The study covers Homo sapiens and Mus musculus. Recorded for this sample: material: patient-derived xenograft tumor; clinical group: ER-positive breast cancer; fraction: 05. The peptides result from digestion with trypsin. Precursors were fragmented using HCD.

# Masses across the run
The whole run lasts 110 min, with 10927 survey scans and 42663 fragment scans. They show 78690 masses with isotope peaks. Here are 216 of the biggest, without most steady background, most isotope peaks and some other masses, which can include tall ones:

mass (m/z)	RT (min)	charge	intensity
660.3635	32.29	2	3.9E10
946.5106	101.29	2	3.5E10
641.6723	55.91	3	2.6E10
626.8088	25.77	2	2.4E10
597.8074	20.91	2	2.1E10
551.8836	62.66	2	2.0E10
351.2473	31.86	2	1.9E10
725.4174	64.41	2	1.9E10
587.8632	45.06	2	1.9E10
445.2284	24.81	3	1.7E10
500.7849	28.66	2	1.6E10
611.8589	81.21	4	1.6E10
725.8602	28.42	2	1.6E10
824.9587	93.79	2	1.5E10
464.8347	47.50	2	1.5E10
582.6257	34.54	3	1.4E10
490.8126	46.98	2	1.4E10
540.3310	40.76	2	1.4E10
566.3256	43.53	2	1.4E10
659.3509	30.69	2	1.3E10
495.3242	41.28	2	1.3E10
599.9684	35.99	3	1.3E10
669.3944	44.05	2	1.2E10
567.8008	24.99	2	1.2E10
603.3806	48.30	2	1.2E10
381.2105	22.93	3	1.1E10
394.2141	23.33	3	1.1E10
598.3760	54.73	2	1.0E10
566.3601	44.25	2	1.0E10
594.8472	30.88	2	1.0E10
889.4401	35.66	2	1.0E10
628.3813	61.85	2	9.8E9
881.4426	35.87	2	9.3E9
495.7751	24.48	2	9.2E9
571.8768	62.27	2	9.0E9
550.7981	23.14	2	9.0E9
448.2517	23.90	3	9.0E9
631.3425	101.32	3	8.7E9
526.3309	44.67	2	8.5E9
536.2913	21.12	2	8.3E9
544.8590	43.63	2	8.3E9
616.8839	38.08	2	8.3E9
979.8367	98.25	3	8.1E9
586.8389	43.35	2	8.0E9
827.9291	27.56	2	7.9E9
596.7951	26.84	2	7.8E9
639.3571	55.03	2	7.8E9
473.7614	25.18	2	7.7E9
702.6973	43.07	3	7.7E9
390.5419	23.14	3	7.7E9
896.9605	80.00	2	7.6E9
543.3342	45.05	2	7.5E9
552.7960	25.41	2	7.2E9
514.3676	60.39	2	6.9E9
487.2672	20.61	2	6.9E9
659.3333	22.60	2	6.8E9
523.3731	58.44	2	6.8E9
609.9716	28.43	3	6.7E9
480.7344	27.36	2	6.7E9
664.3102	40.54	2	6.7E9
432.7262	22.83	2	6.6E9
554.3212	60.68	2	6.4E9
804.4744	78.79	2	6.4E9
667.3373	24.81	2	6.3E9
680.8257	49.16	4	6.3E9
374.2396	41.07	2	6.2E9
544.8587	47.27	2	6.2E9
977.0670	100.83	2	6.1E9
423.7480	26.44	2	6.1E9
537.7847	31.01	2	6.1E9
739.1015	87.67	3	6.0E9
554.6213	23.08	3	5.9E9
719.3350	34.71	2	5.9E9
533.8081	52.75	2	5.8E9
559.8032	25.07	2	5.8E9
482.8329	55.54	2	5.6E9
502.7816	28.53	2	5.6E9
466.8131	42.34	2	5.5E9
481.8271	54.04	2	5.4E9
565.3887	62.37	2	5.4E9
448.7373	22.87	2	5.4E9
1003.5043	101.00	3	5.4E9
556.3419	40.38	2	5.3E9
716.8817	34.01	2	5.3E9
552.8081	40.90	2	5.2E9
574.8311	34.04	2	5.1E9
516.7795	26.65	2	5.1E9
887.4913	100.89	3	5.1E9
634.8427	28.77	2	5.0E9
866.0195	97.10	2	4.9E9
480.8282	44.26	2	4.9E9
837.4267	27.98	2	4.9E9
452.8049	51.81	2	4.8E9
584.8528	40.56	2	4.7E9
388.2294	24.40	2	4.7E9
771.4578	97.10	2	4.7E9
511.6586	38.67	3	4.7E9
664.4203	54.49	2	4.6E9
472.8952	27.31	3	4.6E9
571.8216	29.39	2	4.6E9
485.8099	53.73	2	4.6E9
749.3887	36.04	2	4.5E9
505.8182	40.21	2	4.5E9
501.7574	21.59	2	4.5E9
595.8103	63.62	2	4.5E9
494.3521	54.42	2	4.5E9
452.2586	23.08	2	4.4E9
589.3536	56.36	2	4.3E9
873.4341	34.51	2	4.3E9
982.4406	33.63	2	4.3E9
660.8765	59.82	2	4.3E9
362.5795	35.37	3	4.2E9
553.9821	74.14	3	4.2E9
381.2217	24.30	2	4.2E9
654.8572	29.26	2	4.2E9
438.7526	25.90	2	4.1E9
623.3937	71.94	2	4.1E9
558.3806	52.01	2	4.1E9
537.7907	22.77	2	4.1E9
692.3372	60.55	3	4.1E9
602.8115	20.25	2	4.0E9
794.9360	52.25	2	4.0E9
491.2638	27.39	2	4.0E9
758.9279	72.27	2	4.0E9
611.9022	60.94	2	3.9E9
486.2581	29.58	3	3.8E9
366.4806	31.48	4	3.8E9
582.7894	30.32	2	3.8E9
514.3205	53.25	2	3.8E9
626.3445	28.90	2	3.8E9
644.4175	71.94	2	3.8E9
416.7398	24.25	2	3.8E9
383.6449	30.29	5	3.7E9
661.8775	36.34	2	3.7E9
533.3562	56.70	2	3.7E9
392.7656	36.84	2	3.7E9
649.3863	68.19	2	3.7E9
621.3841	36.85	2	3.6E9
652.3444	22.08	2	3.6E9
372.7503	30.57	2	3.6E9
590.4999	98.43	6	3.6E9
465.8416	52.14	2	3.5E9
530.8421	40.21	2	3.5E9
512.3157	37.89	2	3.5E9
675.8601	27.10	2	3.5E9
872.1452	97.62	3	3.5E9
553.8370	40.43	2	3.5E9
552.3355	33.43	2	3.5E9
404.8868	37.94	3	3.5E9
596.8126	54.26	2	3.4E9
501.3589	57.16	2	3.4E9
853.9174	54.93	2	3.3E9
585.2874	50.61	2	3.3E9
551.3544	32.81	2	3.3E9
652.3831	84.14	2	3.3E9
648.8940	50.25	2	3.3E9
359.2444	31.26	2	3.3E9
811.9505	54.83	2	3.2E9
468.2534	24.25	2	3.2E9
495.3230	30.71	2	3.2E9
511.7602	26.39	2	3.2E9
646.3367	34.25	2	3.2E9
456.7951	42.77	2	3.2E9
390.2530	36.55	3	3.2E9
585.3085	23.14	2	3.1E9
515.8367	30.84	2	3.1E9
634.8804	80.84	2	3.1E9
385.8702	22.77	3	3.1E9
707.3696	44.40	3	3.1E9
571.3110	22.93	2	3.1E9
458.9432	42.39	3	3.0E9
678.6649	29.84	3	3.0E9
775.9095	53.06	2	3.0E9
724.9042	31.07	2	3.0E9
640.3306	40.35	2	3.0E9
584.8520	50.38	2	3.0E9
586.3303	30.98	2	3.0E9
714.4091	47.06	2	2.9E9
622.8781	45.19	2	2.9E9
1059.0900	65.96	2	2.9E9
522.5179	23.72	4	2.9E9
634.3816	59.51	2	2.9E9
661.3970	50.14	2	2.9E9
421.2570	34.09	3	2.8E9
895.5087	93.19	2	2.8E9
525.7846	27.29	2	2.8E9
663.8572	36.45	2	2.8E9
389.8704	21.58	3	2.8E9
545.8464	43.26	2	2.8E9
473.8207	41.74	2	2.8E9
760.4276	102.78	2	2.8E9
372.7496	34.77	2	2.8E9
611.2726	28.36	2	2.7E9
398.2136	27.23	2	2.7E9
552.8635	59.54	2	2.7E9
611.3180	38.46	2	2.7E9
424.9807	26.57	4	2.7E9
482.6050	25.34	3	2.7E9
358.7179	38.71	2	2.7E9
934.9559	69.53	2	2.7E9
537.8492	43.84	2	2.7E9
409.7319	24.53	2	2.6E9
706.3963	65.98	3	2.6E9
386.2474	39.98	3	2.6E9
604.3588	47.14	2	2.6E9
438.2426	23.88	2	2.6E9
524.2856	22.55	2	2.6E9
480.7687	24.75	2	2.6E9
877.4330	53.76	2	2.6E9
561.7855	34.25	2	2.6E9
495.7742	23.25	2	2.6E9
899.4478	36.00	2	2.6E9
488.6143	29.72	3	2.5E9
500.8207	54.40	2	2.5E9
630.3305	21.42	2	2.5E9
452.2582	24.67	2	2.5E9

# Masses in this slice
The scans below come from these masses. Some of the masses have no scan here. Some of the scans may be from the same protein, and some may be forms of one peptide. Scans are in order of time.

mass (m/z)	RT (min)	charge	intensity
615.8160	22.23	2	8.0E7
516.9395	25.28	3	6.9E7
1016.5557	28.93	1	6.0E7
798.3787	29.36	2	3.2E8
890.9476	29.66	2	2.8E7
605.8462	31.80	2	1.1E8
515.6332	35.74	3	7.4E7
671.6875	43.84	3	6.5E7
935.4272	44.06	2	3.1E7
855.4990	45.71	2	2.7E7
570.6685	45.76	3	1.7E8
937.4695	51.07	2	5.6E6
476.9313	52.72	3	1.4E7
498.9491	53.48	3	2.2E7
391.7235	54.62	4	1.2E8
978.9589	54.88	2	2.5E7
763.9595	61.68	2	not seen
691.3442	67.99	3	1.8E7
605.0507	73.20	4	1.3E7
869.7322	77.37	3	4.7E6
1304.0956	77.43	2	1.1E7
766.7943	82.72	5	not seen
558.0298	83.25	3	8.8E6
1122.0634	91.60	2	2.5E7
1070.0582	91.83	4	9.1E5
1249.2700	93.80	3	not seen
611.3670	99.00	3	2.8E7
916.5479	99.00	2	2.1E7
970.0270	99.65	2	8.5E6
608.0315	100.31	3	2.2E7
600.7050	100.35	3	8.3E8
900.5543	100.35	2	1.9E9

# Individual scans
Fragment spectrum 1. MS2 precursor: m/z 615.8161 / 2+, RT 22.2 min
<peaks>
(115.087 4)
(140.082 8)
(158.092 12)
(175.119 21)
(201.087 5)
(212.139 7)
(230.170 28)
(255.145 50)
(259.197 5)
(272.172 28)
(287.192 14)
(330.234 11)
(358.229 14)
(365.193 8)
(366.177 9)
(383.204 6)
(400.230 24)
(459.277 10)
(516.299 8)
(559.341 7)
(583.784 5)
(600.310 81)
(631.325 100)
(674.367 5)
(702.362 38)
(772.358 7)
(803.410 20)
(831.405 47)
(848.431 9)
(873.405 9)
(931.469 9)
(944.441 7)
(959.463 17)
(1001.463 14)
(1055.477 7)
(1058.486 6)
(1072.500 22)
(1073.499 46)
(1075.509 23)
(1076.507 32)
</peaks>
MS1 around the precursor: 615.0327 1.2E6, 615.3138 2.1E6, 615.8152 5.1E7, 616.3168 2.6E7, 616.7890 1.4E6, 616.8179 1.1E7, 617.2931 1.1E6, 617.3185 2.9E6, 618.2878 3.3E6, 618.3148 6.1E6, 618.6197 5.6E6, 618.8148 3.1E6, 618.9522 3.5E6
Ion assignments:
- y1+ +R, 175.119
- y2+ +P, 272.172
- y3+ +Q, 400.230
- y5+ +AE, 600.310
- y7+ +GD, 772.358
- y8+ +T, 873.405
- y9+ +A, 944.441
- b1+ +[+229.1629]-G, 287.192
- b2+ +A, 358.229
- b3+ +T, 459.277
- b4+ +G, 516.299
- b5+ +D, 631.325
- b6+ +A, 702.362
- b7+ +E, 831.405
- b8+ +Q, 959.463
- y1-NH3+, 158.092
- y2-NH3+, 255.145
- y3-NH3+, 383.204
- a1+, 259.197
- a2+, 330.234
- a6+, 674.367
- a7+, 803.410
- a8+, 931.469
- internal AE, 201.087
- tag ion, 230.170
Peptide call: [+229.1629]-GATGDAEQPR, 99%

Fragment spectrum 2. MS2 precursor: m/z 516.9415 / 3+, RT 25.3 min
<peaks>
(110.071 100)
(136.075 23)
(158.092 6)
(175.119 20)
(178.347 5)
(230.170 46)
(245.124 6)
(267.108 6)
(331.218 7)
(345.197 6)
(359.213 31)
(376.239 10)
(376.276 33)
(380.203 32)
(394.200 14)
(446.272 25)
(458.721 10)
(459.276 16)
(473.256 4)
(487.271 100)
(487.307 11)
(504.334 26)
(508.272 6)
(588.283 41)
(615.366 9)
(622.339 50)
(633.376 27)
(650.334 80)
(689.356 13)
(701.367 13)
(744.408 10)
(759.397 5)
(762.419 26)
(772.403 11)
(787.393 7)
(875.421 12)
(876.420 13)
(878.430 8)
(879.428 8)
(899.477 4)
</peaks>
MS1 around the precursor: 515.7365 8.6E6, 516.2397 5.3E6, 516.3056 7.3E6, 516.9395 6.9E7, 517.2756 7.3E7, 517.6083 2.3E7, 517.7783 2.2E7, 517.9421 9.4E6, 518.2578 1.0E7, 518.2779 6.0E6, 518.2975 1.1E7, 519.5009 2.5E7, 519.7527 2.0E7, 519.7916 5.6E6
Ion assignments:
- y1+ +K[+229.1629], 376.276
- y2+ +Q, 504.334
- y3+ +E, 633.376
- y4+ +E, 762.419
- y5+ +H, 899.477
- b1+ +[+229.1629]-E, 359.213
- b2+ +Q, 487.271
- b3+ +Y, 650.334
- b4+ +H, 787.393
- b4++, 394.200
- b5++ +E, 458.721
- y2-NH3+, 487.307
- y3-H2O+, 615.366
- y4-H2O+, 744.408
- a1+, 331.218
- a2+, 459.276
- a3+, 622.339
- a4+, 759.397
- internal HE, 267.108
- Imm-H, 110.071
- Imm-Y, 136.075
- tag ion, 230.170
Peptide call: [+229.1629]-EQYHEEQK[+229.1629], 99%

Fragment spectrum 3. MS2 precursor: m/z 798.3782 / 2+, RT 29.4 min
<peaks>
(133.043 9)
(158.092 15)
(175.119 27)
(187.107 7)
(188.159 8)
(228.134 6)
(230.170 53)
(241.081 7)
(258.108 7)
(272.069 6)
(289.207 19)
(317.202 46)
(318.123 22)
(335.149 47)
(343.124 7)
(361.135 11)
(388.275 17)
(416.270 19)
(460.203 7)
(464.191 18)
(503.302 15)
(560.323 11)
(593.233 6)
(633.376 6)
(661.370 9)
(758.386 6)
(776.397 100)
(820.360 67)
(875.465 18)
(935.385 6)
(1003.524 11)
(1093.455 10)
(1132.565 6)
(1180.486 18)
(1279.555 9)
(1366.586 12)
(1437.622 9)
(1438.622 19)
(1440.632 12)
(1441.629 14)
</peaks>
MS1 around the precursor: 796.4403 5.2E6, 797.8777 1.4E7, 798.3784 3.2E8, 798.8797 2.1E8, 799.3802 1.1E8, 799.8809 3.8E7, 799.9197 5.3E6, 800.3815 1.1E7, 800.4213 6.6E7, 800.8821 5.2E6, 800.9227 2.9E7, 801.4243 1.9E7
Ion assignments:
- y1+ +R, 175.119
- y2+ +C[+57.0215], 335.149
- y3+ +E, 464.191
- y4+ +E, 593.233
- y6+ +VQ, 820.360
- y7+ +D, 935.385
- y9+ +GT, 1093.455
- y10+ +S, 1180.486
- y11+ +V, 1279.555
- b1+ +[+229.1629]-S, 317.202
- b2+ +V, 416.270
- b3+ +S, 503.302
- b4+ +G, 560.323
- b5+ +T, 661.370
- b6+ +D, 776.397
- b7+ +V, 875.465
- b8+ +Q, 1003.524
- b9+ +E, 1132.565
- y1-NH3+, 158.092
- y2-NH3+, 318.123
- b6-H2O+, 758.386
- a1+, 289.207
- a2+, 388.275
- a5+, 633.376
- internal VS, 187.107
- internal VQ, 228.134
- internal QE, 258.108
- internal SGTD, 361.135
- Imm-C(cam), 133.043
- tag ion, 230.170
Peptide call: [+229.1629]-SVSGTDVQEEC[+57.0215]R, 99%

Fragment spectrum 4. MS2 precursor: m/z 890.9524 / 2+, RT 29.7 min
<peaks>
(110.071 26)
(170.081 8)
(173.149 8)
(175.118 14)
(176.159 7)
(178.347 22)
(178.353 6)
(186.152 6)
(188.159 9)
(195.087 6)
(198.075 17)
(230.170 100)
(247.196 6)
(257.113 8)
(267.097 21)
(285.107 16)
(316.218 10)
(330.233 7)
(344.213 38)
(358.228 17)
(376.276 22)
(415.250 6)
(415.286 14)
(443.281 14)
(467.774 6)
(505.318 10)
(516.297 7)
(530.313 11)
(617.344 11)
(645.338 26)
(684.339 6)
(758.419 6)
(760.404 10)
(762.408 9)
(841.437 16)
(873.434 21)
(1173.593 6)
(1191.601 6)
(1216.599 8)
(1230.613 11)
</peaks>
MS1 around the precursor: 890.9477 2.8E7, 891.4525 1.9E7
Ion assignments:
- y1+ +K[+229.1629], 376.276
- y2+ +E, 505.318
- b1+ +[+229.1629]-N, 344.213
- b2+ +V, 443.281
- b3+ +S, 530.313
- b5+ +TE, 760.404
- a1+, 316.218
- a2+, 415.286
- tag ion, 230.170
Peptide call: [+229.1629]-NVSTESGENEEK[+229.1629], 99%

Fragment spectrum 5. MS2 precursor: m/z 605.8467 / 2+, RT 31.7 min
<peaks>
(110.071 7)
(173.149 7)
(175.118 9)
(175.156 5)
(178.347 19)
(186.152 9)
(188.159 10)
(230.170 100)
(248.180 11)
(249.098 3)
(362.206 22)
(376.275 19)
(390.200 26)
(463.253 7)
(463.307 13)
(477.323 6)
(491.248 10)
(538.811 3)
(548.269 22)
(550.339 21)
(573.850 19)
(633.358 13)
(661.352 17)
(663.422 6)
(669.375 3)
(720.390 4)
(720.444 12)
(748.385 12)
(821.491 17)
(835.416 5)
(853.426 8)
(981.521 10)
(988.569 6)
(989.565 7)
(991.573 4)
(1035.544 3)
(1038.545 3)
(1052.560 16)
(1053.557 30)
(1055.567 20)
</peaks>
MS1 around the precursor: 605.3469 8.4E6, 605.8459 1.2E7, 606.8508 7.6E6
Ion assignments:
- y1+ +K[+229.1629], 376.275
- y2+ +S, 463.307
- y3+ +S, 550.339
- y4+ +L, 663.422
- y5+ +G, 720.444
- y6+ +T, 821.491
- b1+ +[+229.1629]-C[+57.0215], 390.200
- b2+ +T, 491.248
- b3+ +G, 548.269
- b4+ +L, 661.352
- b5+ +S, 748.385
- b6+ +S, 835.416
- a1+, 362.206
- a2+, 463.253
- a4+, 633.358
- a5+, 720.390
- tag ion, 230.170
Peptide call: [+229.1629]-C[+57.0215]TGLSSK[+229.1629], 99%

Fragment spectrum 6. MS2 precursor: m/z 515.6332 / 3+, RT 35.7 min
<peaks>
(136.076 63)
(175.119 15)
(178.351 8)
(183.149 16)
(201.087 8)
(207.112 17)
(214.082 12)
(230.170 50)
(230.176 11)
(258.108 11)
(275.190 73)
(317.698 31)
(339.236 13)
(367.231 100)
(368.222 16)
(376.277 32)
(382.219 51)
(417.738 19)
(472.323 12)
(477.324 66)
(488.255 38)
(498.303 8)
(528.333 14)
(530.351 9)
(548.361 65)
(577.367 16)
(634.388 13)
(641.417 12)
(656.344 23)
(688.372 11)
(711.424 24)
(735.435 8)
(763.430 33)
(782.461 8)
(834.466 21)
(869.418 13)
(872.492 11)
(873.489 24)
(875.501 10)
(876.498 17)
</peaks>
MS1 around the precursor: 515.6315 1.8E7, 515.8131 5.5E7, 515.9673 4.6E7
Ion assignments:
- y1+ +K[+229.1629], 376.277
- y2+ +T, 477.324
- y3+ +A, 548.361
- y4+ +Y, 711.424
- y5+ +A, 782.461
- b1+ +[+229.1629]-H, 367.231
- b3+ +PL, 577.367
- b4+ +G, 634.388
- b4++, 317.698
- b5+ +E, 763.430
- b5++, 382.219
- b6+ +A, 834.466
- b6++, 417.738
- y3-H2O+, 530.351
- a1+, 339.236
- a5+, 735.435
- internal EA, 201.087
- internal GEA, 258.108
- Imm-Y, 136.076
- tag ion, 230.170
Peptide call: [+229.1629]-HPLGEAYATK[+229.1629], 99%

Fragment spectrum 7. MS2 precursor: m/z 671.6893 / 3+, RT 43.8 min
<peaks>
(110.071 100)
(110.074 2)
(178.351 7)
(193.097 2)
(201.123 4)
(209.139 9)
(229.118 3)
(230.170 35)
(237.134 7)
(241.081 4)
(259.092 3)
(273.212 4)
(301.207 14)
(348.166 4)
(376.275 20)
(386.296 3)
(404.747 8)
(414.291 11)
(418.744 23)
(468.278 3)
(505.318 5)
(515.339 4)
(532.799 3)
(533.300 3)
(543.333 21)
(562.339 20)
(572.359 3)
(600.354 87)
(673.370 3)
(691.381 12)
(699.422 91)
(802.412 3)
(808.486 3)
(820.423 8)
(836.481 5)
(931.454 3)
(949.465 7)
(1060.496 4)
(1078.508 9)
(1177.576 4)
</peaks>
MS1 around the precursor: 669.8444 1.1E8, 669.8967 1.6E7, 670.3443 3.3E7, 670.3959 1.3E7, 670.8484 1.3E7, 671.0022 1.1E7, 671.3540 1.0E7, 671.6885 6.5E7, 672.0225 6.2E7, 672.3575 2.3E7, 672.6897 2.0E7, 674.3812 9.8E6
Ion assignments:
- y1+ +K[+229.1629], 376.275
- y2+ +E, 505.318
- y3+ +G, 562.339
- y4+ +E, 691.381
- y5+ +E, 820.423
- y6+ +E, 949.465
- y7+ +E, 1078.508
- y8+ +V, 1177.576
- b1+ +[+229.1629]-A, 301.207
- b2+ +L, 414.291
- b3+ +E, 543.333
- b4+ +G, 600.354
- b5+ +V, 699.422
- b6+ +H, 836.481
- b6++, 418.744
- b7++ +V, 468.278
- b8++ +E, 532.799
- y4-H2O+, 673.370
- y5-H2O+, 802.412
- y6-H2O+, 931.454
- y7-H2O+, 1060.496
- a1+, 273.212
- a2+, 386.296
- a3+, 515.339
- a4+, 572.359
- a6+, 808.486
- internal VE-CO, 201.123
- internal VH-CO, 209.139
- internal VE, 229.118
- internal VH, 237.134
- internal EE-H2O, 241.081
- internal EE, 259.092
- Imm-H, 110.071
- tag ion, 230.170
- b8++ isotope, 533.300
Peptide call: [+229.1629]-ALEGVHVEEEEGEK[+229.1629], 99%

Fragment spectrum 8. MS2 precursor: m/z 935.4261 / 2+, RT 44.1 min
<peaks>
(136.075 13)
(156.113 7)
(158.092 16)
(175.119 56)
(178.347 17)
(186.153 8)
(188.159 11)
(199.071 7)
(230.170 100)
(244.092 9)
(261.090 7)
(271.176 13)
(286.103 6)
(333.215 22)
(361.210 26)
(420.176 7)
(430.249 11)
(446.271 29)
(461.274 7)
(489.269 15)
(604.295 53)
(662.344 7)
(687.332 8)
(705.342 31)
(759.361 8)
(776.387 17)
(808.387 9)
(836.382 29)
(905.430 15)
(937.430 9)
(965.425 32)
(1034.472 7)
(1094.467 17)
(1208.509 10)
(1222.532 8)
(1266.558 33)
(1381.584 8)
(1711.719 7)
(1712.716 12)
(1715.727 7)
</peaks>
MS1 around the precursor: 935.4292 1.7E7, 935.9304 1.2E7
Ion assignments:
- y1+ +R, 175.119
- y4+ +SAL, 446.271
- y6+ +SE, 662.344
- y7+ +N, 776.387
- y8+ +E, 905.430
- y9+ +E, 1034.472
- y11+ +TM, 1266.558
- y12+ +D, 1381.584
- b1+ +[+229.1629]-M, 361.210
- b2+ +Q, 489.269
- b3+ +D, 604.295
- b4+ +T, 705.342
- b5+ +M, 836.382
- b6+ +E, 965.425
- b7+ +E, 1094.467
- b8+ +N, 1208.509
- y1-NH3+, 158.092
- y2-NH3+, 271.176
- y7-NH3+, 759.361
- b4-H2O+, 687.332
- a1+, 333.215
- a2+, 461.274
- a5+, 808.387
- a6+, 937.430
- internal QD, 244.092
- internal ME, 261.090
- tag ion, 230.170
Peptide call: [+229.1629]-MQDTMEENSESALR, 99%

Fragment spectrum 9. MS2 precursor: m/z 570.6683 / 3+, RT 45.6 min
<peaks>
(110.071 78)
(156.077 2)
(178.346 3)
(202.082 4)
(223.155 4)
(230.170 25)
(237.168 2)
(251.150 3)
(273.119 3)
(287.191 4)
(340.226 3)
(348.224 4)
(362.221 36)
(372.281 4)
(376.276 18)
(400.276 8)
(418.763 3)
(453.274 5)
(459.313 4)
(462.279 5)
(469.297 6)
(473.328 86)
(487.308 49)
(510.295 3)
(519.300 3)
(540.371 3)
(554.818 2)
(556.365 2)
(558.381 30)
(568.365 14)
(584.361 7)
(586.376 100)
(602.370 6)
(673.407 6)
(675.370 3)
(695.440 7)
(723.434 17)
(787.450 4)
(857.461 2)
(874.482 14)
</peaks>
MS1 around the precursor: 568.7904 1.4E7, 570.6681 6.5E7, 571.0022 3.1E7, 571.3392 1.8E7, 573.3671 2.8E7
Ion assignments:
- y1+ +K[+229.1629], 376.276
- y2+ +P, 473.328
- y2++, 237.168
- y3+ +E, 602.370
- y4+ +A, 673.407
- y5+ +N, 787.450
- y6+ +S, 874.482
- b1+ +[+229.1629]-G, 287.191
- b2+ +I, 400.276
- b3+ +S, 487.308
- b4+ +V, 586.376
- b5+ +H, 723.434
- b5++, 362.221
- b6++ +I, 418.763
- b7++ +S, 462.279
- b8++ +N, 519.300
- b9++ +A, 554.818
- y3-H2O+, 584.361
- y6-NH3+, 857.461
- b3-H2O+, 469.297
- b4-H2O+, 568.365
- b7-H2O++, 453.274
- b8-H2O++, 510.295
- a2+, 372.281
- a3+, 459.313
- a4+, 558.381
- a5+, 695.440
- internal SN, 202.082
- internal HI-CO, 223.155
- internal HI, 251.150
- internal SNA, 273.119
- Imm-H, 110.071
- tag ion, 230.170
Peptide call: [+229.1629]-GISVHISNAEPK[+229.1629], 99%

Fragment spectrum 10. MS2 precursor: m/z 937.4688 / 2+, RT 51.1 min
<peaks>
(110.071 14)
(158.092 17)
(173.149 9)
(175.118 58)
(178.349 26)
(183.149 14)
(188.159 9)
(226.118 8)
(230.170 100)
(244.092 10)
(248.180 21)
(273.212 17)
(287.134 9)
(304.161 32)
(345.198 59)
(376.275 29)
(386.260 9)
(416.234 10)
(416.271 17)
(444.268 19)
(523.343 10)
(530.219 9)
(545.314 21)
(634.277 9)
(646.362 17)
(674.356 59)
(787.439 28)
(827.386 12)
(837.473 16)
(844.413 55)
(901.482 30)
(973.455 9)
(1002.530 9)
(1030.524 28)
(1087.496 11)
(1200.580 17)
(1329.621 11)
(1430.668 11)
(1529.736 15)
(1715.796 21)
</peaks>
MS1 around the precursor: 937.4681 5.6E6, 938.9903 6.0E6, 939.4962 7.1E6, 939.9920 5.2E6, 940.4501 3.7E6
Ion assignments:
- y1+ +R, 175.118
- y2+ +E, 304.161
- y5+ +SNE, 634.277
- y7+ +PL, 844.413
- y8+ +E, 973.455
- y9+ +N, 1087.496
- y10+ +L, 1200.580
- y11+ +E, 1329.621
- y12+ +T, 1430.668
- y13+ +V, 1529.736
- b1+ +[+229.1629]-N[+0.9840], 345.198
- b2+ +V, 444.268
- b3+ +T, 545.314
- b4+ +E, 674.356
- b5+ +L, 787.439
- b6+ +N, 901.482
- b7+ +E, 1030.524
- y1-NH3+, 158.092
- y2-NH3+, 287.134
- y4-NH3+, 530.219
- y7-NH3+, 827.386
- a2+, 416.271
- a4+, 646.362
- a7+, 1002.530
- internal NE, 244.092
- tag ion, 230.170
Peptide call: [+229.1629]-N[+0.9840]VTELNEPLSNEER, 99%

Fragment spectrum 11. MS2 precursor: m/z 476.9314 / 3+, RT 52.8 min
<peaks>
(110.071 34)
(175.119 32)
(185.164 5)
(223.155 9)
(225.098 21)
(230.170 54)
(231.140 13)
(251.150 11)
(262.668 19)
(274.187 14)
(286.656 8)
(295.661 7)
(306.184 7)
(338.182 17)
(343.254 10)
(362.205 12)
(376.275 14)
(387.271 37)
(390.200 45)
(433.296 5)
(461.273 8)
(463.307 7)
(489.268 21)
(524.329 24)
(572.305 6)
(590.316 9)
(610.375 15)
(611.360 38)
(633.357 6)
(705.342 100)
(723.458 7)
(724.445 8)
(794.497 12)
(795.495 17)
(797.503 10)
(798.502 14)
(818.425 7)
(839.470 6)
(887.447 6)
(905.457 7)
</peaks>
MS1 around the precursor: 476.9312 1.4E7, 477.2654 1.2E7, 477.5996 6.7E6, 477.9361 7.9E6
Ion assignments:
- y1+ +R, 175.119
- y2+ +V, 274.187
- y3+ +L, 387.271
- y4+ +H, 524.329
- y4++, 262.668
- y5+ +S, 611.360
- y5++, 306.184
- y6+ +I, 724.445
- y7+ +D, 839.470
- b1+ +[+229.1629]-C[+57.0215], 390.200
- b2+ +V, 489.268
- b3+ +T, 590.316
- b4+ +D, 705.342
- b5+ +I, 818.425
- b6+ +S, 905.457
- b3-H2O+, 572.305
- b6-H2O+, 887.447
- a1+, 362.205
- a2+, 461.273
- internal HL-CO, 223.155
- internal SH, 225.098
- internal HL, 251.150
- internal ISH, 338.182
- Imm-H, 110.071
- tag ion, 230.170
Peptide call: [+229.1629]-C[+57.0215]VTDISHLVR, 99%

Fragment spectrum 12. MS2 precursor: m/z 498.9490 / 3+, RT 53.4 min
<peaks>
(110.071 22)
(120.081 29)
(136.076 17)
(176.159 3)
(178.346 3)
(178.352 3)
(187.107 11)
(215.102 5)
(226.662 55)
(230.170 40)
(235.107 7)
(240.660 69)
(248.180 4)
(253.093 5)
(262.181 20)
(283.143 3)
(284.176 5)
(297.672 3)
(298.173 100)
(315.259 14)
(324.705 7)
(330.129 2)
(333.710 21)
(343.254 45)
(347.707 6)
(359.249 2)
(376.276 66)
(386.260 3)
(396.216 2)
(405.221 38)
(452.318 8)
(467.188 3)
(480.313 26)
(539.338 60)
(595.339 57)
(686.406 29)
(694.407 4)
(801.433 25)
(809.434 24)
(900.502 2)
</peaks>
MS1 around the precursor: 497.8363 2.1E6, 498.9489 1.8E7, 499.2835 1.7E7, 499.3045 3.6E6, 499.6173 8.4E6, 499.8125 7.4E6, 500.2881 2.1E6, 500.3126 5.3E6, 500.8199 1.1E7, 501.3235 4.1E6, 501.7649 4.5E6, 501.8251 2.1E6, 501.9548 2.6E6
Ion assignments:
- y1+ +K[+229.1629], 376.276
- y2+ +Y, 539.338
- y3+ +F, 686.406
- y4+ +D, 801.433
- y5+ +V, 900.502
- b1+ +[+229.1629]-L, 343.254
- b2+ +H, 480.313
- b2++, 240.660
- b3+ +D, 595.339
- b3++, 298.173
- b4+ +V, 694.407
- b4++, 347.707
- b5+ +D, 809.434
- b5++, 405.221
- y1-NH3+, 359.249
- b5-H2O++, 396.216
- a1+, 315.259
- a2+, 452.318
- internal DV-CO, 187.107
- internal DV, 215.102
- internal HD, 253.093
- internal DVD, 330.129
- internal HDVD, 467.188
- Imm-H, 110.071
- Imm-F, 120.081
- Imm-Y, 136.076
- tag ion, 230.170
Peptide call: [+229.1629]-LHDVDFYK[+229.1629], 99%

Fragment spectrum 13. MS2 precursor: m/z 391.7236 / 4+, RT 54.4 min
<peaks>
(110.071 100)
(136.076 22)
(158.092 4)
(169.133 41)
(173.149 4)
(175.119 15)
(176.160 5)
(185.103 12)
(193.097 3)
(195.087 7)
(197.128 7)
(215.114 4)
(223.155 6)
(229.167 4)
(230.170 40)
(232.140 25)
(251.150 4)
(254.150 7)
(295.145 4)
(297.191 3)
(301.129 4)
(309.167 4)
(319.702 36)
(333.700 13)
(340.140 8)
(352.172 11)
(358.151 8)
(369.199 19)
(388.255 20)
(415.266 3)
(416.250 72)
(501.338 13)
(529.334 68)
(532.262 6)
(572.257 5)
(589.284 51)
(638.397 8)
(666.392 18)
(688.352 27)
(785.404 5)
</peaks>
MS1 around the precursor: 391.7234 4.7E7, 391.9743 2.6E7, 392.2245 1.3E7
Ion assignments:
- y1+ +R, 175.119
- y2+ +G, 232.140
- y3+ +H, 369.199
- y3++, 185.103
- y4+ +Y, 532.262
- y5+ +G, 589.284
- y5++, 295.145
- y6+ +V, 688.352
- y7+ +P, 785.404
- b1+ +[+229.1629]-W, 416.250
- b2+ +L, 529.334
- b3+ +H, 666.392
- b3++, 333.700
- y1-NH3+, 158.092
- y2-NH3+, 215.114
- y3-NH3+, 352.172
- y5-NH3+, 572.257
- a1+, 388.255
- a2+, 501.338
- a3+, 638.397
- internal PV-CO, 169.133
- internal HG, 195.087
- internal PV, 197.128
- internal LH-CO, 223.155
- internal LH, 251.150
- internal PVG, 254.150
- internal YH, 301.129
- internal GYH, 358.151
- Imm-H, 110.071
- Imm-Y, 136.076
- tag ion, 230.170
Peptide call: [+229.1629]-WLHLPVGYHGR, 99%

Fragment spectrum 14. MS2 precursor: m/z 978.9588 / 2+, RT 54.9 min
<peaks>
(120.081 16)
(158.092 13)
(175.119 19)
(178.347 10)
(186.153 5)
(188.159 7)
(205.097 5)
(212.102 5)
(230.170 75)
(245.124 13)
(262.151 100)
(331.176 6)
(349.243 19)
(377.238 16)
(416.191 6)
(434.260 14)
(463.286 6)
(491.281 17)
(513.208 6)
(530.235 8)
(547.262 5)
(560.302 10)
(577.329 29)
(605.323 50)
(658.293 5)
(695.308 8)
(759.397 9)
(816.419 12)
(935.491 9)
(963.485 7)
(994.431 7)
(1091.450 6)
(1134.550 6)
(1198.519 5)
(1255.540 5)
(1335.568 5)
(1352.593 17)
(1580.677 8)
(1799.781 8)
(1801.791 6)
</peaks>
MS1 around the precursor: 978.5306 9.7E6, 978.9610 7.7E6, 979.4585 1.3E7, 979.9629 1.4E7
Ion assignments:
- y1+ +R, 175.119
- y2+ +S, 262.151
- y7+, 695.308
- y10+ +GNQ, 994.431
- y12+ +GF, 1198.519
- y13+ +G, 1255.540
- y14+ +P, 1352.593
- y17+ +GGN, 1580.677
- b1+ +[+229.1629]-F, 377.238
- b2+ +G, 434.260
- b3+ +G, 491.281
- b4+ +N, 605.323
- b6+ +PG, 759.397
- b7+ +G, 816.419
- b8+ +F, 963.485
- b10+ +GN, 1134.550
- y1-NH3+, 158.092
- y2-NH3+, 245.124
- y4-H2O+, 416.191
- y14-NH3+, 1335.568
- a1+, 349.243
- a3+, 463.286
- a4+, 577.329
- a8+, 935.491
- internal GF, 205.097
- internal NP, 212.102
- internal PGGFGN, 530.235
- Imm-F, 120.081
- tag ion, 230.170
Peptide call: [+229.1629]-FGGNPGGFGNQGGFGN[+0.9840]SR, 99%

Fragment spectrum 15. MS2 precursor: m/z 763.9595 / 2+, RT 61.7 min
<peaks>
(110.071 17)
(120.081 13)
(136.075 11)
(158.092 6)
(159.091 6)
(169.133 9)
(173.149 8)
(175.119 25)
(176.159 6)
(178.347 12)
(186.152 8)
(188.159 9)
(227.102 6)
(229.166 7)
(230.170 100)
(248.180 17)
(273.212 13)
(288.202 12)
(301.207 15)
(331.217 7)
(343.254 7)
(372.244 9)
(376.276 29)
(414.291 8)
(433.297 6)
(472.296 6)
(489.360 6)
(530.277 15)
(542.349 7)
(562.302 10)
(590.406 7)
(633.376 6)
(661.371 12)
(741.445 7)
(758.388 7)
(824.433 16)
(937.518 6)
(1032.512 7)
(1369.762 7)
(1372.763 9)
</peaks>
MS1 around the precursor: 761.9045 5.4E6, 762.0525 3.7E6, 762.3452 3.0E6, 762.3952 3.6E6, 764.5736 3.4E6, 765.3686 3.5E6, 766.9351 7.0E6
Ion assignments:
- y1+ +K[+229.1629], 376.276
- y2+ +L, 489.360
- y3+ +T, 590.406
- b1+ +[+229.1629]-T, 331.217
- b4+ +SGS, 562.302
- b5+ +V, 661.371
- b6+ +Y, 824.433
- b7+ +I, 937.518
- a5+, 633.376
- Imm-Y, 136.075
- tag ion, 230.170
Peptide call: [+229.1629]-TSGSVYITLK[+229.1629], 99%

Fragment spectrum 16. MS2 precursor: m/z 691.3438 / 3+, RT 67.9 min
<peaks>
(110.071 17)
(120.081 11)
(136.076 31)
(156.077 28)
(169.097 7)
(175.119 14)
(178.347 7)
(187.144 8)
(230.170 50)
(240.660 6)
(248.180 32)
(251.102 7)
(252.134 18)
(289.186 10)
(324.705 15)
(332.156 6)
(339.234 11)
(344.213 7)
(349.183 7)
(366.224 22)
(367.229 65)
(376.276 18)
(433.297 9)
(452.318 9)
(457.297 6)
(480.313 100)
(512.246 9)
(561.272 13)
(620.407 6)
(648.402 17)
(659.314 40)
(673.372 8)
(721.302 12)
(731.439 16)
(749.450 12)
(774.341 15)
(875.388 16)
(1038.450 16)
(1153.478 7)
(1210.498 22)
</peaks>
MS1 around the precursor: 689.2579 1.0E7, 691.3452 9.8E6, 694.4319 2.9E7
Ion assignments:
- y1+ +R, 175.119
- y3+ +SS, 349.183
- y4+ +Y, 512.246
- y5+ +F, 659.314
- y6+ +D, 774.341
- y7+ +T, 875.388
- y8+ +Y, 1038.450
- y9+ +D, 1153.478
- y10+ +G, 1210.498
- b1+ +[+229.1629]-H, 367.229
- b2+ +L, 480.313
- b2++, 240.660
- b3++ +P, 289.186
- b4+ +A, 648.402
- b4++, 324.705
- b5+ +T, 749.450
- y3-NH3+, 332.156
- b5-H2O+, 731.439
- b5-H2O++, 366.224
- a1+, 339.234
- a2+, 452.318
- a4+, 620.407
- internal PA, 169.097
- internal YS, 251.102
- Imm-H, 110.071
- Imm-F, 120.081
- Imm-Y, 136.076
- tag ion, 230.170
Peptide call: [+229.1629]-HLPATIGDYTDFYSSR, 99%

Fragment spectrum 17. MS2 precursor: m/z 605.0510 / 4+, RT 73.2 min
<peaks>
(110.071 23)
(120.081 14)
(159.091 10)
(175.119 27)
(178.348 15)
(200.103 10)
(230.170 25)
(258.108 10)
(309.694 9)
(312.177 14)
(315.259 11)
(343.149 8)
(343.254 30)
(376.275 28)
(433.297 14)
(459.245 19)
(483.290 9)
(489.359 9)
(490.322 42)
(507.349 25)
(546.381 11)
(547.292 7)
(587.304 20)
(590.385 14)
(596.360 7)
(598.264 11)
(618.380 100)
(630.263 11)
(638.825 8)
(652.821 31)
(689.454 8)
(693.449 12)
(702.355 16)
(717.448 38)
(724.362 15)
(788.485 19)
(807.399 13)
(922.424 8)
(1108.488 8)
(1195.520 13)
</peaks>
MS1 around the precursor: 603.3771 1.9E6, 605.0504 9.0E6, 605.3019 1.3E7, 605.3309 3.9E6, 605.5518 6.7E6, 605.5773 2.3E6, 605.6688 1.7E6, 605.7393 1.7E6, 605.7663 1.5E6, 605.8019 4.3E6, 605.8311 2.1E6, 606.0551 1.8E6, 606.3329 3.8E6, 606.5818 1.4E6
Ion assignments:
- y1+ +R, 175.119
- y2+ +H, 312.177
- y3+ +F, 459.245
- y4+ +Q, 587.304
- y5+ +H, 724.362
- y10++, 630.263
- b1+ +[+229.1629]-I, 343.254
- b2+ +F, 490.322
- b3+ +Q, 618.380
- b4+ +V, 717.448
- b5+ +A, 788.485
- y6-CH4SO+, 807.399
- y7-CH4SO+, 922.424
- y9-CH4SO+, 1108.488
- y10-CH4SO+, 1195.520
- y10-CH4SO++, 598.264
- a1+, 315.259
- a3+, 590.385
- a4+, 689.454
- internal AQ, 200.103
- internal QE, 258.108
- Imm-H, 110.071
- Imm-F, 120.081
- tag ion, 230.170
Peptide call: [+229.1629]-IFQVAQELSGEDM[+15.9949]HQFHR, 99%

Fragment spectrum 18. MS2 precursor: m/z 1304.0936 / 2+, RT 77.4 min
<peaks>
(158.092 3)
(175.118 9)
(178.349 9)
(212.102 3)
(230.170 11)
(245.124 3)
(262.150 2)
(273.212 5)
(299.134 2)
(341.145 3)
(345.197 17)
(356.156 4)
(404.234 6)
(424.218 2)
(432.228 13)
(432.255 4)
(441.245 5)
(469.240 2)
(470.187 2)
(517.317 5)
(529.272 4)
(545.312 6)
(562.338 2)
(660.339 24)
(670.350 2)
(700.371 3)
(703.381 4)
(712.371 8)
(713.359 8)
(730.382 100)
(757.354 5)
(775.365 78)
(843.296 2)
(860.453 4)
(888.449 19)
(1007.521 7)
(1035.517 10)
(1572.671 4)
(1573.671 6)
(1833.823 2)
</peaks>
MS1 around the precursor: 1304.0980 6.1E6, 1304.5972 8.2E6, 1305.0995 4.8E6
Ion assignments:
- y1+ +R, 175.118
- y2+ +S, 262.150
- y4+ +GL, 432.255
- y7+ +PSN, 730.382
- y14+, 1572.671
- b1+ +[+229.1629]-D, 345.197
- b2+ +S, 432.228
- b3+ +L, 545.312
- b4+ +D, 660.339
- b5+ +D, 775.365
- b6+ +L, 888.449
- b7+ +F, 1035.517
- y1-NH3+, 158.092
- y2-NH3+, 245.124
- y5-NH3+, 529.272
- y7-H2O+, 712.371
- y7-NH3+, 713.359
- b5-H2O+, 757.354
- a2+, 404.234
- a3+, 517.317
- a6+, 860.453
- a7+, 1007.521
- internal PN, 212.102
- internal PSN, 299.134
- internal PNE, 341.145
- internal PSNG, 356.156
- internal PSNGL, 469.240
- internal PNEE, 470.187
- tag ion, 230.170
- y14+ isotope, 1573.671
Peptide call: [+229.1629]-DSLDDLFPNEEEEDPSNGLSR, 99%

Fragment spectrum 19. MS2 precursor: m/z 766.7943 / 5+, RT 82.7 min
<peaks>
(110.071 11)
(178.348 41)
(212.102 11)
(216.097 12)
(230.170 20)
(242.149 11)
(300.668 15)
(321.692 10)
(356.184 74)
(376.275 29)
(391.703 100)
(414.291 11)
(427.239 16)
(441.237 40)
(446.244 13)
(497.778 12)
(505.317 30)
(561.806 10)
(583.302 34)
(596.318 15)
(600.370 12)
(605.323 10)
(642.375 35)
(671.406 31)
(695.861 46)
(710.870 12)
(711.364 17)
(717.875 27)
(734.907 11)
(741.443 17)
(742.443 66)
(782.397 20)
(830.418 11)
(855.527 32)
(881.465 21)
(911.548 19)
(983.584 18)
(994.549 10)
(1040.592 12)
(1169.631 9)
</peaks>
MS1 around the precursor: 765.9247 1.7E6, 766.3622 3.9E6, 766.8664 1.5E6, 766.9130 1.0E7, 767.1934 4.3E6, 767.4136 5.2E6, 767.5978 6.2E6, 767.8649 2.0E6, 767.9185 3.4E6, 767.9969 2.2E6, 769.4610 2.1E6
Ion assignments:
- y1+ +K[+229.1629], 376.275
- y2+ +E, 505.317
- y3+ +H, 642.375
- y3++, 321.692
- y4+ +V, 741.443
- y6+ +GL, 911.548
- y7+ +E, 1040.592
- y8+ +E, 1169.631
- y11++ +GGH, 710.870
- b2+ +[+229.1629]-SE, 446.244
- b3+ +H, 583.302
- b4+ +Q, 711.364
- b4++, 356.184
- b5+ +A, 782.397
- b5++, 391.703
- b6+ +V, 881.465
- b6++, 441.237
- b7+ +L, 994.549
- b7++, 497.778
- b8++ +Q, 561.806
- b9++ +S, 605.323
- y13-NH3++, 830.418
- b9-H2O++, 596.318
- internal QS, 216.097
- internal LQ, 242.149
- Imm-H, 110.071
- tag ion, 230.170
Peptide call: [+229.1629]-SEHQAVLQSLSQTIEC[+57.0215]LQQGGHEEGLVHEK[+229.1629], 99%

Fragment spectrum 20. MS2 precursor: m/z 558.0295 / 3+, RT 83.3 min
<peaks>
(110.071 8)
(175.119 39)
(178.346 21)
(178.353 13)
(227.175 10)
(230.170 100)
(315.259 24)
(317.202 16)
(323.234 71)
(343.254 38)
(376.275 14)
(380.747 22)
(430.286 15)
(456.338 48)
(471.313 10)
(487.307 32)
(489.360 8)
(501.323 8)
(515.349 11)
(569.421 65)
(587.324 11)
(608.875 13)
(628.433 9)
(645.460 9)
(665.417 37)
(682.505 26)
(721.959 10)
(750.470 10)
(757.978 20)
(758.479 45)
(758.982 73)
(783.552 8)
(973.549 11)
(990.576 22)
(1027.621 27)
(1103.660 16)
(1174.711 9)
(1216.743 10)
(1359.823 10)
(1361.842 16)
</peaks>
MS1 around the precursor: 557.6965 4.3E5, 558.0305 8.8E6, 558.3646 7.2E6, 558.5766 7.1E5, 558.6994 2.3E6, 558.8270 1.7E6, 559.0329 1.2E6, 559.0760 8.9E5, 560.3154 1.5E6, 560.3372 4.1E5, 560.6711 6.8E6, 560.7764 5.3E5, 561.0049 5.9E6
Ion assignments:
- y1+ +R, 175.119
- y3+ +LK[+229.1629], 645.460
- y3++, 323.234
- y4++ +D, 380.747
- y8+, 1216.743
- y8++, 608.875
- y9++ +L, 665.417
- b1+ +[+229.1629]-L, 343.254
- b2+ +L, 456.338
- b5+ +TLI, 783.552
- b7+ +ED, 1027.621
- y2-NH3+, 515.349
- y3-NH3+, 628.433
- a1+, 315.259
- tag ion, 230.170
Peptide call: [+229.1629]-LLTLIEDLK[+229.1629]R, 50%; alternatively [+229.1629]-LLLTIEDLK[+229.1629]R, 50%
These differ by one swap of neighbours.

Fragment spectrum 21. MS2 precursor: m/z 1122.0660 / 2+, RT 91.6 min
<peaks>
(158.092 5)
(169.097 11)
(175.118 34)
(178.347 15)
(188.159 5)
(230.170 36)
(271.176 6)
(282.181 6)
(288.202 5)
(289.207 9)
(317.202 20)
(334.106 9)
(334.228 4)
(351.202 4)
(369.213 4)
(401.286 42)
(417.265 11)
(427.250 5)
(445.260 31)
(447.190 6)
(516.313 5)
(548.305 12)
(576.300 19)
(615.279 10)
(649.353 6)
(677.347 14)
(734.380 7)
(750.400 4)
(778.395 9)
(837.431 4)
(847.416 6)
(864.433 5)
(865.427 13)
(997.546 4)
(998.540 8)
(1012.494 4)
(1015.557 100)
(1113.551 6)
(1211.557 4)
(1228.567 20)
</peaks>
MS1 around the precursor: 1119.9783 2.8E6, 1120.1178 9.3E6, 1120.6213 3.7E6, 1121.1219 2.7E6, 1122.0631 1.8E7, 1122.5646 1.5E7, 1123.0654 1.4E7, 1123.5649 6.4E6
Ion assignments:
- y1+ +R, 175.118
- y2+ +L, 288.202
- y3+ +L, 401.286
- y4+ +D, 516.313
- y6+ +SM, 734.380
- y9+ +PAI, 1015.557
- b1+ +[+229.1629]-S, 317.202
- b2+ +Q, 445.260
- b3+ +M, 576.300
- b4+ +T, 677.347
- b5+ +T, 778.395
- b6+ +S, 865.427
- b7+ +F, 1012.494
- b8+ +T, 1113.551
- b9+ +D, 1228.567
- y1-NH3+, 158.092
- y2-NH3+, 271.176
- y9-H2O+, 997.546
- y9-NH3+, 998.540
- b2-H2O+, 427.250
- b6-H2O+, 847.416
- a1+, 289.207
- a2+, 417.265
- a3+, 548.305
- a4+, 649.353
- a5+, 750.400
- a6+, 837.431
- internal PA, 169.097
- internal PAI, 282.181
- internal SMD, 334.106
- internal PAIS, 369.213
- internal ISMD, 447.190
- internal PAISMD, 615.279
- tag ion, 230.170
Peptide call: [+229.1629]-SQMTTSFTDPAISMDLLR, 99%

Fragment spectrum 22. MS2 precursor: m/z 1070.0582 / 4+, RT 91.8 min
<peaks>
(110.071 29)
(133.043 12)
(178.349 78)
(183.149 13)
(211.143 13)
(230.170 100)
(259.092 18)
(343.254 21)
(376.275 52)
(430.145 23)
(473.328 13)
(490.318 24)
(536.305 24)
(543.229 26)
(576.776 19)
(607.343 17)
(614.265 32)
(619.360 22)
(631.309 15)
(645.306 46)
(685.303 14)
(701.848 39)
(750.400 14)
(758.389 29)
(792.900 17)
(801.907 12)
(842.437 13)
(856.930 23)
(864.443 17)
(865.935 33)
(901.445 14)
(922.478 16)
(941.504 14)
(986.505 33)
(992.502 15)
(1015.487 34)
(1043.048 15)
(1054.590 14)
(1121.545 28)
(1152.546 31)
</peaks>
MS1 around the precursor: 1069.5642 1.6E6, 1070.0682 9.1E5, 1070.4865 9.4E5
Ion assignments:
- y1+ +K[+229.1629], 376.275
- y2+ +N, 490.318
- y3+ +E, 619.360
- y4+ +M, 750.400
- y5+ +N, 864.443
- y6+ +Q, 992.502
- y7+ +E, 1121.545
- b6+, 901.445
- b7+ +N, 1015.487
- b8+ +H, 1152.546
- b8++, 576.776
- b9++ +H, 645.306
- b10++ +L, 701.848
- b11++ +L, 758.389
- b12++ +S, 801.907
- b13++ +Q, 865.935
- b14++ +I, 922.478
- b15++ +Q, 986.505
- b16++ +L, 1043.048
- b12-H2O++, 792.900
- b13-H2O++, 856.930
- internal EE, 259.092
- Imm-H, 110.071
- tag ion, 230.170
Peptide call: [+229.1629]-GNLEEENHHLLSQIQLLSQQNQM[+15.9949]LLEQNMENK[+229.1629], 90%

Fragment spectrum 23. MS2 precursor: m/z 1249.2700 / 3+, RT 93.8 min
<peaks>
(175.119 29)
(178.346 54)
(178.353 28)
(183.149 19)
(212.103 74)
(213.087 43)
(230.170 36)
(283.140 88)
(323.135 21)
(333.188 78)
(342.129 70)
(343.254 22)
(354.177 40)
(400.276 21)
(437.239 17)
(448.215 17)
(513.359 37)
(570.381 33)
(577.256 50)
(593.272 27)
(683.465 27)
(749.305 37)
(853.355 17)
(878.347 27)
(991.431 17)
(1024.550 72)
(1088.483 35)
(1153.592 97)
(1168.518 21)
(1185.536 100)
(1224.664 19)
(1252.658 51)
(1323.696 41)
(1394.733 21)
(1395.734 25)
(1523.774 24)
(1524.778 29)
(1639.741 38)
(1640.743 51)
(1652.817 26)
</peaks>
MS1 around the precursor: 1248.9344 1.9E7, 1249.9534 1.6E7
Ion assignments: no assignments
Peptide call: not identified

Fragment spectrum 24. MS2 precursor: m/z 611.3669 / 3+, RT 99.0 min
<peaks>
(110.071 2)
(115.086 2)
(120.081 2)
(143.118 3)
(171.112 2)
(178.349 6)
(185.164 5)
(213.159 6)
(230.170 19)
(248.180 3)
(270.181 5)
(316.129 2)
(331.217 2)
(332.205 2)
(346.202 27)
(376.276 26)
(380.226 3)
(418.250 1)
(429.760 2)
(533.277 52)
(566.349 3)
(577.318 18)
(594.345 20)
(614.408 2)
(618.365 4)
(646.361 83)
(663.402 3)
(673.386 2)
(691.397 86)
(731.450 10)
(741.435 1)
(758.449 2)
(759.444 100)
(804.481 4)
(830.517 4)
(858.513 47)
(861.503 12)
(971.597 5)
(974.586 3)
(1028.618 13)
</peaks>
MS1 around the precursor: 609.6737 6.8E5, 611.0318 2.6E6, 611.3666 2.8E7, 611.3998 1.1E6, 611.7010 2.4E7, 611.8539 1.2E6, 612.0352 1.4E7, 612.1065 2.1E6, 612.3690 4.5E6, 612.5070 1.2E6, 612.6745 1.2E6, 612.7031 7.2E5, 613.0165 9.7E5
Ion assignments:
- y1+ +K[+229.1629], 376.276
- y2+ +W[+31.9898], 594.345
- y3+ +P, 691.397
- y3++, 346.202
- y4+ +L, 804.481
- y5+ +G, 861.503
- y6+ +L, 974.586
- b1+ +[+229.1629]-T, 331.217
- b2+ +S, 418.250
- b3+ +D, 533.277
- b4+ +L, 646.361
- b5+ +I, 759.444
- b6+ +V, 858.513
- b7+ +L, 971.597
- b8+ +G, 1028.618
- y2-NH3+, 577.318
- y3-H2O+, 673.386
- b5-H2O+, 741.435
- a4+, 618.365
- a5+, 731.450
- a6+, 830.517
- internal LG-CO, 143.118
- internal LG, 171.112
- internal IV-CO, 185.164
- internal IV, 213.159
- internal VLG, 270.181
- internal PW[+31.9898], 316.129
- tag ion, 230.170
Peptide call: [+229.1629]-TSDLIVLGLPW[+31.9898]K[+229.1629], 90%

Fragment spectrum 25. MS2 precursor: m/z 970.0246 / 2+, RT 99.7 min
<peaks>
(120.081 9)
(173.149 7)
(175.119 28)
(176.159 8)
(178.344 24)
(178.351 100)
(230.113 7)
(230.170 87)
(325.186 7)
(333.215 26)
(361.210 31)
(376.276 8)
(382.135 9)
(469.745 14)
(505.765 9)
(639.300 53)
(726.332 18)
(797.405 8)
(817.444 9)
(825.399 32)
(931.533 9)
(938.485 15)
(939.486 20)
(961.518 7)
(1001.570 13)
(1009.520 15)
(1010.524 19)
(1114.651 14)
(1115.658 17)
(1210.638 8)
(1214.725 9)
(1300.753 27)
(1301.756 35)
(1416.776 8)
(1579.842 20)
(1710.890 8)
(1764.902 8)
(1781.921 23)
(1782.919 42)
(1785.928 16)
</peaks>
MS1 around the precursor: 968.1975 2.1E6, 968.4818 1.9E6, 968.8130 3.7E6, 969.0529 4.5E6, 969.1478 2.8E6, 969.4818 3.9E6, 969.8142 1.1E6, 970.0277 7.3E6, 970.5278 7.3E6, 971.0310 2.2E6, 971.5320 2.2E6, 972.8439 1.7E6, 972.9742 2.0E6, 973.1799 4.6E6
Ion assignments:
- y1+ +R, 175.119
- y8+, 817.444
- y10+ +AL, 1001.570
- y11+ +L, 1114.651
- y13+ +SV, 1300.753
- b1+ +[+229.1629]-M, 361.210
- b3+ +YD, 639.300
- b4+ +S, 726.332
- b5+ +V, 825.399
- b6+ +L, 938.485
- b7+ +A, 1009.520
- a1+, 333.215
- a5+, 797.405
- precursor-NH3++, 961.518
- internal SAA, 230.113
- tag ion, 230.170
- b7+ isotope, 1010.524
- y11+ isotope, 1115.658
- y13+ isotope, 1301.756
Peptide call: [+229.1629]-MYDSVLALSAALQATR, 99%

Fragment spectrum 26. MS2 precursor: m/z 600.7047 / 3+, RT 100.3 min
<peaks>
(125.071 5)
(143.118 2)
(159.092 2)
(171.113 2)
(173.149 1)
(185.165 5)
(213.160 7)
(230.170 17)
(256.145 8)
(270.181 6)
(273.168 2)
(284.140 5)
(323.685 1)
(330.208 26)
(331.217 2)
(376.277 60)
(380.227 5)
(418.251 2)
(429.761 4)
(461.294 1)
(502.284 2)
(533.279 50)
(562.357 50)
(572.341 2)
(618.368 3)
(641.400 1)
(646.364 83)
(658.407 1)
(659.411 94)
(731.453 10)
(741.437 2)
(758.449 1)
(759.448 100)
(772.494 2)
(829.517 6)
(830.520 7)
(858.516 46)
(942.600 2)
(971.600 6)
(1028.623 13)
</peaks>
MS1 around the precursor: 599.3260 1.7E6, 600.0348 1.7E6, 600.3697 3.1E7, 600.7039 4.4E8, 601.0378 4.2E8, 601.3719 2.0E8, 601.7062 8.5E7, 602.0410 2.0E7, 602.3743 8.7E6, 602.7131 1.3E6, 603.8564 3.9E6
Relative to scan 24, this peptide measures about 31.99 Da lighter. Shared peaks include scan 24's b2+, b3+, b4+, b5+, b6+, b7+, b8+ and y1+. Moved by the same mass, divided by the ion's charge: scan 24's y2+ to 562.357, y3+ to 659.411, y3++ to 330.208, y4+ to 772.494, y5+ to 829.517.
Ion assignments:
- y1+ +K[+229.1629], 376.277
- y2+ +W, 562.357
- y3+ +P, 659.411
- y3++, 330.208
- y4+ +L, 772.494
- y5+ +G, 829.517
- y6+ +L, 942.600
- b1+ +[+229.1629]-T, 331.217
- b2+ +S, 418.251
- b3+ +D, 533.279
- b4+ +L, 646.364
- b5+ +I, 759.448
- b6+ +V, 858.516
- b7+ +L, 971.600
- b8+ +G, 1028.623
- y2-NH3++, 273.168
- y3-H2O+, 641.400
- b5-H2O+, 741.437
- a4+, 618.368
- a5+, 731.453
- a6+, 830.520
- internal LG-CO, 143.118
- internal LG, 171.113
- internal IV-CO, 185.165
- internal IV, 213.160
- internal PW-CO, 256.145
- internal VLG, 270.181
- internal PW, 284.140
- Imm-W, 159.092
- tag ion, 230.170
Peptide call: [+229.1629]-TSDLIVLGLPWK[+229.1629], 99%

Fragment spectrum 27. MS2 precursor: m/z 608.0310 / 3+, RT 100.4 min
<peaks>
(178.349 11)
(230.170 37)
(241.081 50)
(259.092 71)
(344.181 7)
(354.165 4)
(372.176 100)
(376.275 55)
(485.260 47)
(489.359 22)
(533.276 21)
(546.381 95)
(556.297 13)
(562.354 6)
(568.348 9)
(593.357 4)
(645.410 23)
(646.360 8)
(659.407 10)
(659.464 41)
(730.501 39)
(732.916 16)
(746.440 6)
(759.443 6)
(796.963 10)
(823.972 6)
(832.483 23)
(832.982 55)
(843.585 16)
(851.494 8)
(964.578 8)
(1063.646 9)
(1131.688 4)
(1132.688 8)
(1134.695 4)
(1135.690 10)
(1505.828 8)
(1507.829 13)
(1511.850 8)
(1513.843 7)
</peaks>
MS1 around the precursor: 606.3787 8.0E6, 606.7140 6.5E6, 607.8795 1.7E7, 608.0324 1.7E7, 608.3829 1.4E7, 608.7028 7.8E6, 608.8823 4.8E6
Ion assignments: no assignments
Peptide call: unidentified

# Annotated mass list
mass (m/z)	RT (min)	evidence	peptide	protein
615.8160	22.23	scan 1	[+229.1629]-GATGDAEQPR	DNTTIP1
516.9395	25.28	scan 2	[+229.1629]-EQYHEEQK[+229.1629]	CCDC88C
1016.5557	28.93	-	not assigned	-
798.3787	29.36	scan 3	[+229.1629]-SVSGTDVQEEC[+57.0215]R	NASP
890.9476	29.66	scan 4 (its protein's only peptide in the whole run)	[+229.1629]-NVSTESGENEEK[+229.1629]	Spag9 (rests on one peptide)
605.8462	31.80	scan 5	[+229.1629]-C[+57.0215]TGLSSK[+229.1629]	PTPN2
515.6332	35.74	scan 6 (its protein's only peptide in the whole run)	[+229.1629]-HPLGEAYATK[+229.1629]	HDHD3 (rests on one peptide)
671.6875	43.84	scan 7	[+229.1629]-ALEGVHVEEEEGEK[+229.1629]	NASP
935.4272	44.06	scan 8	[+229.1629]-MQDTMEENSESALR	PTPN2
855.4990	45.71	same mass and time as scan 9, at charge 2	[+229.1629]-GISVHISNAEPK[+229.1629]	TARDBP
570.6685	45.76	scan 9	[+229.1629]-GISVHISNAEPK[+229.1629]	TARDBP
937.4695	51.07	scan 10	[+229.1629]-N[+0.9840]VTELNEPLSNEER	YWHAG
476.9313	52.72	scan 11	[+229.1629]-C[+57.0215]VTDISHLVR	NASP
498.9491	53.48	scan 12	[+229.1629]-LHDVDFYK[+229.1629]	CCDC88C
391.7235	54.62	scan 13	[+229.1629]-WLHLPVGYHGR	FAH
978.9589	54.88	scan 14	[+229.1629]-FGGNPGGFGNQGGFGN[+0.9840]SR	TARDBP
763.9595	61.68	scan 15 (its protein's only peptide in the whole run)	[+229.1629]-TSGSVYITLK[+229.1629]	SRP14 (rests on one peptide)
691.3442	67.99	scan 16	[+229.1629]-HLPATIGDYTDFYSSR	FAH
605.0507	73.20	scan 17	[+229.1629]-IFQVAQELSGEDM[+15.9949]HQFHR	TSNAX
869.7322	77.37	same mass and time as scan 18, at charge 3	[+229.1629]-DSLDDLFPNEEEEDPSNGLSR	KLC4
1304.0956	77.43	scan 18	[+229.1629]-DSLDDLFPNEEEEDPSNGLSR	KLC4
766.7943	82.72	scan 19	[+229.1629]-SEHQAVLQSLSQTIEC[+57.0215]LQQGGHEEGLVHEK[+229.1629]	KLC4
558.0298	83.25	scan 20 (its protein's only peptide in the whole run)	[+229.1629]-LLTLIEDLK[+229.1629]R (only a guess)	SCAN domain-containing protein 1 (A0ABA7IXG3), if the peptide is right (rests on one peptide)
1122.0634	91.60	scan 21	[+229.1629]-SQMTTSFTDPAISMDLLR	DNTTIP1
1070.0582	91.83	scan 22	[+229.1629]-GNLEEENHHLLSQIQLLSQQNQM[+15.9949]LLEQNMENK[+229.1629]	CCDC88C
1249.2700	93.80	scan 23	not assigned	-
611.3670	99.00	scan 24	[+229.1629]-TSDLIVLGLPW[+31.9898]K[+229.1629]	TARDBP
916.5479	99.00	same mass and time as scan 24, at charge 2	[+229.1629]-TSDLIVLGLPW[+31.9898]K[+229.1629]	TARDBP
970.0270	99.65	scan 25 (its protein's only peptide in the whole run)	[+229.1629]-MYDSVLALSAALQATR	CLDN7 (rests on one peptide)
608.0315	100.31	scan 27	not assigned	-
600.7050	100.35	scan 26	[+229.1629]-TSDLIVLGLPWK[+229.1629]	TARDBP
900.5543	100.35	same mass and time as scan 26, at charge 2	[+229.1629]-TSDLIVLGLPWK[+229.1629]	TARDBP

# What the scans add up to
- Scans 1 and 21: 2 peptides of Deoxynucleotidyltransferase terminal-interacting protein 1 (DNTTIP1, Q9H147). These scans cover residues 2-11 and 54-71 of its 329 residues.
- Scans 2, 12 and 22: 3 peptides of Protein Daple (CCDC88C, Q9P219). These scans cover residues 339-346 and 1329-1368 of its 2028 residues.
- Scans 3, 7 and 11: 3 peptides of Nuclear autoantigenic sperm protein (NASP, P49321). These scans cover residues 109-122, 244-255 and 708-717 of its 788 residues.
- Scans 5 and 8: 2 peptides of Tyrosine-protein phosphatase non-receptor type 2 (PTPN2, P17706). These scans cover residues 330-350 of its 415 residues.
- Scans 9, 14, 24 and 26: 3 peptides of TAR DNA-binding protein 43 (TARDBP, Q13148). These scans cover residues 103-114, 252-263 and 276-293 of its 414 residues.
- Scans 13 and 16: 2 peptides of Fumarylacetoacetase (FAH, P16930). These scans cover residues 116-131 and 152-162 of its 419 residues.
- Scans 18 and 19: 2 peptides of Kinesin light chain 4 (KLC4, Q9NSK0). These scans cover residues 38-67 and 173-193 of its 619 residues.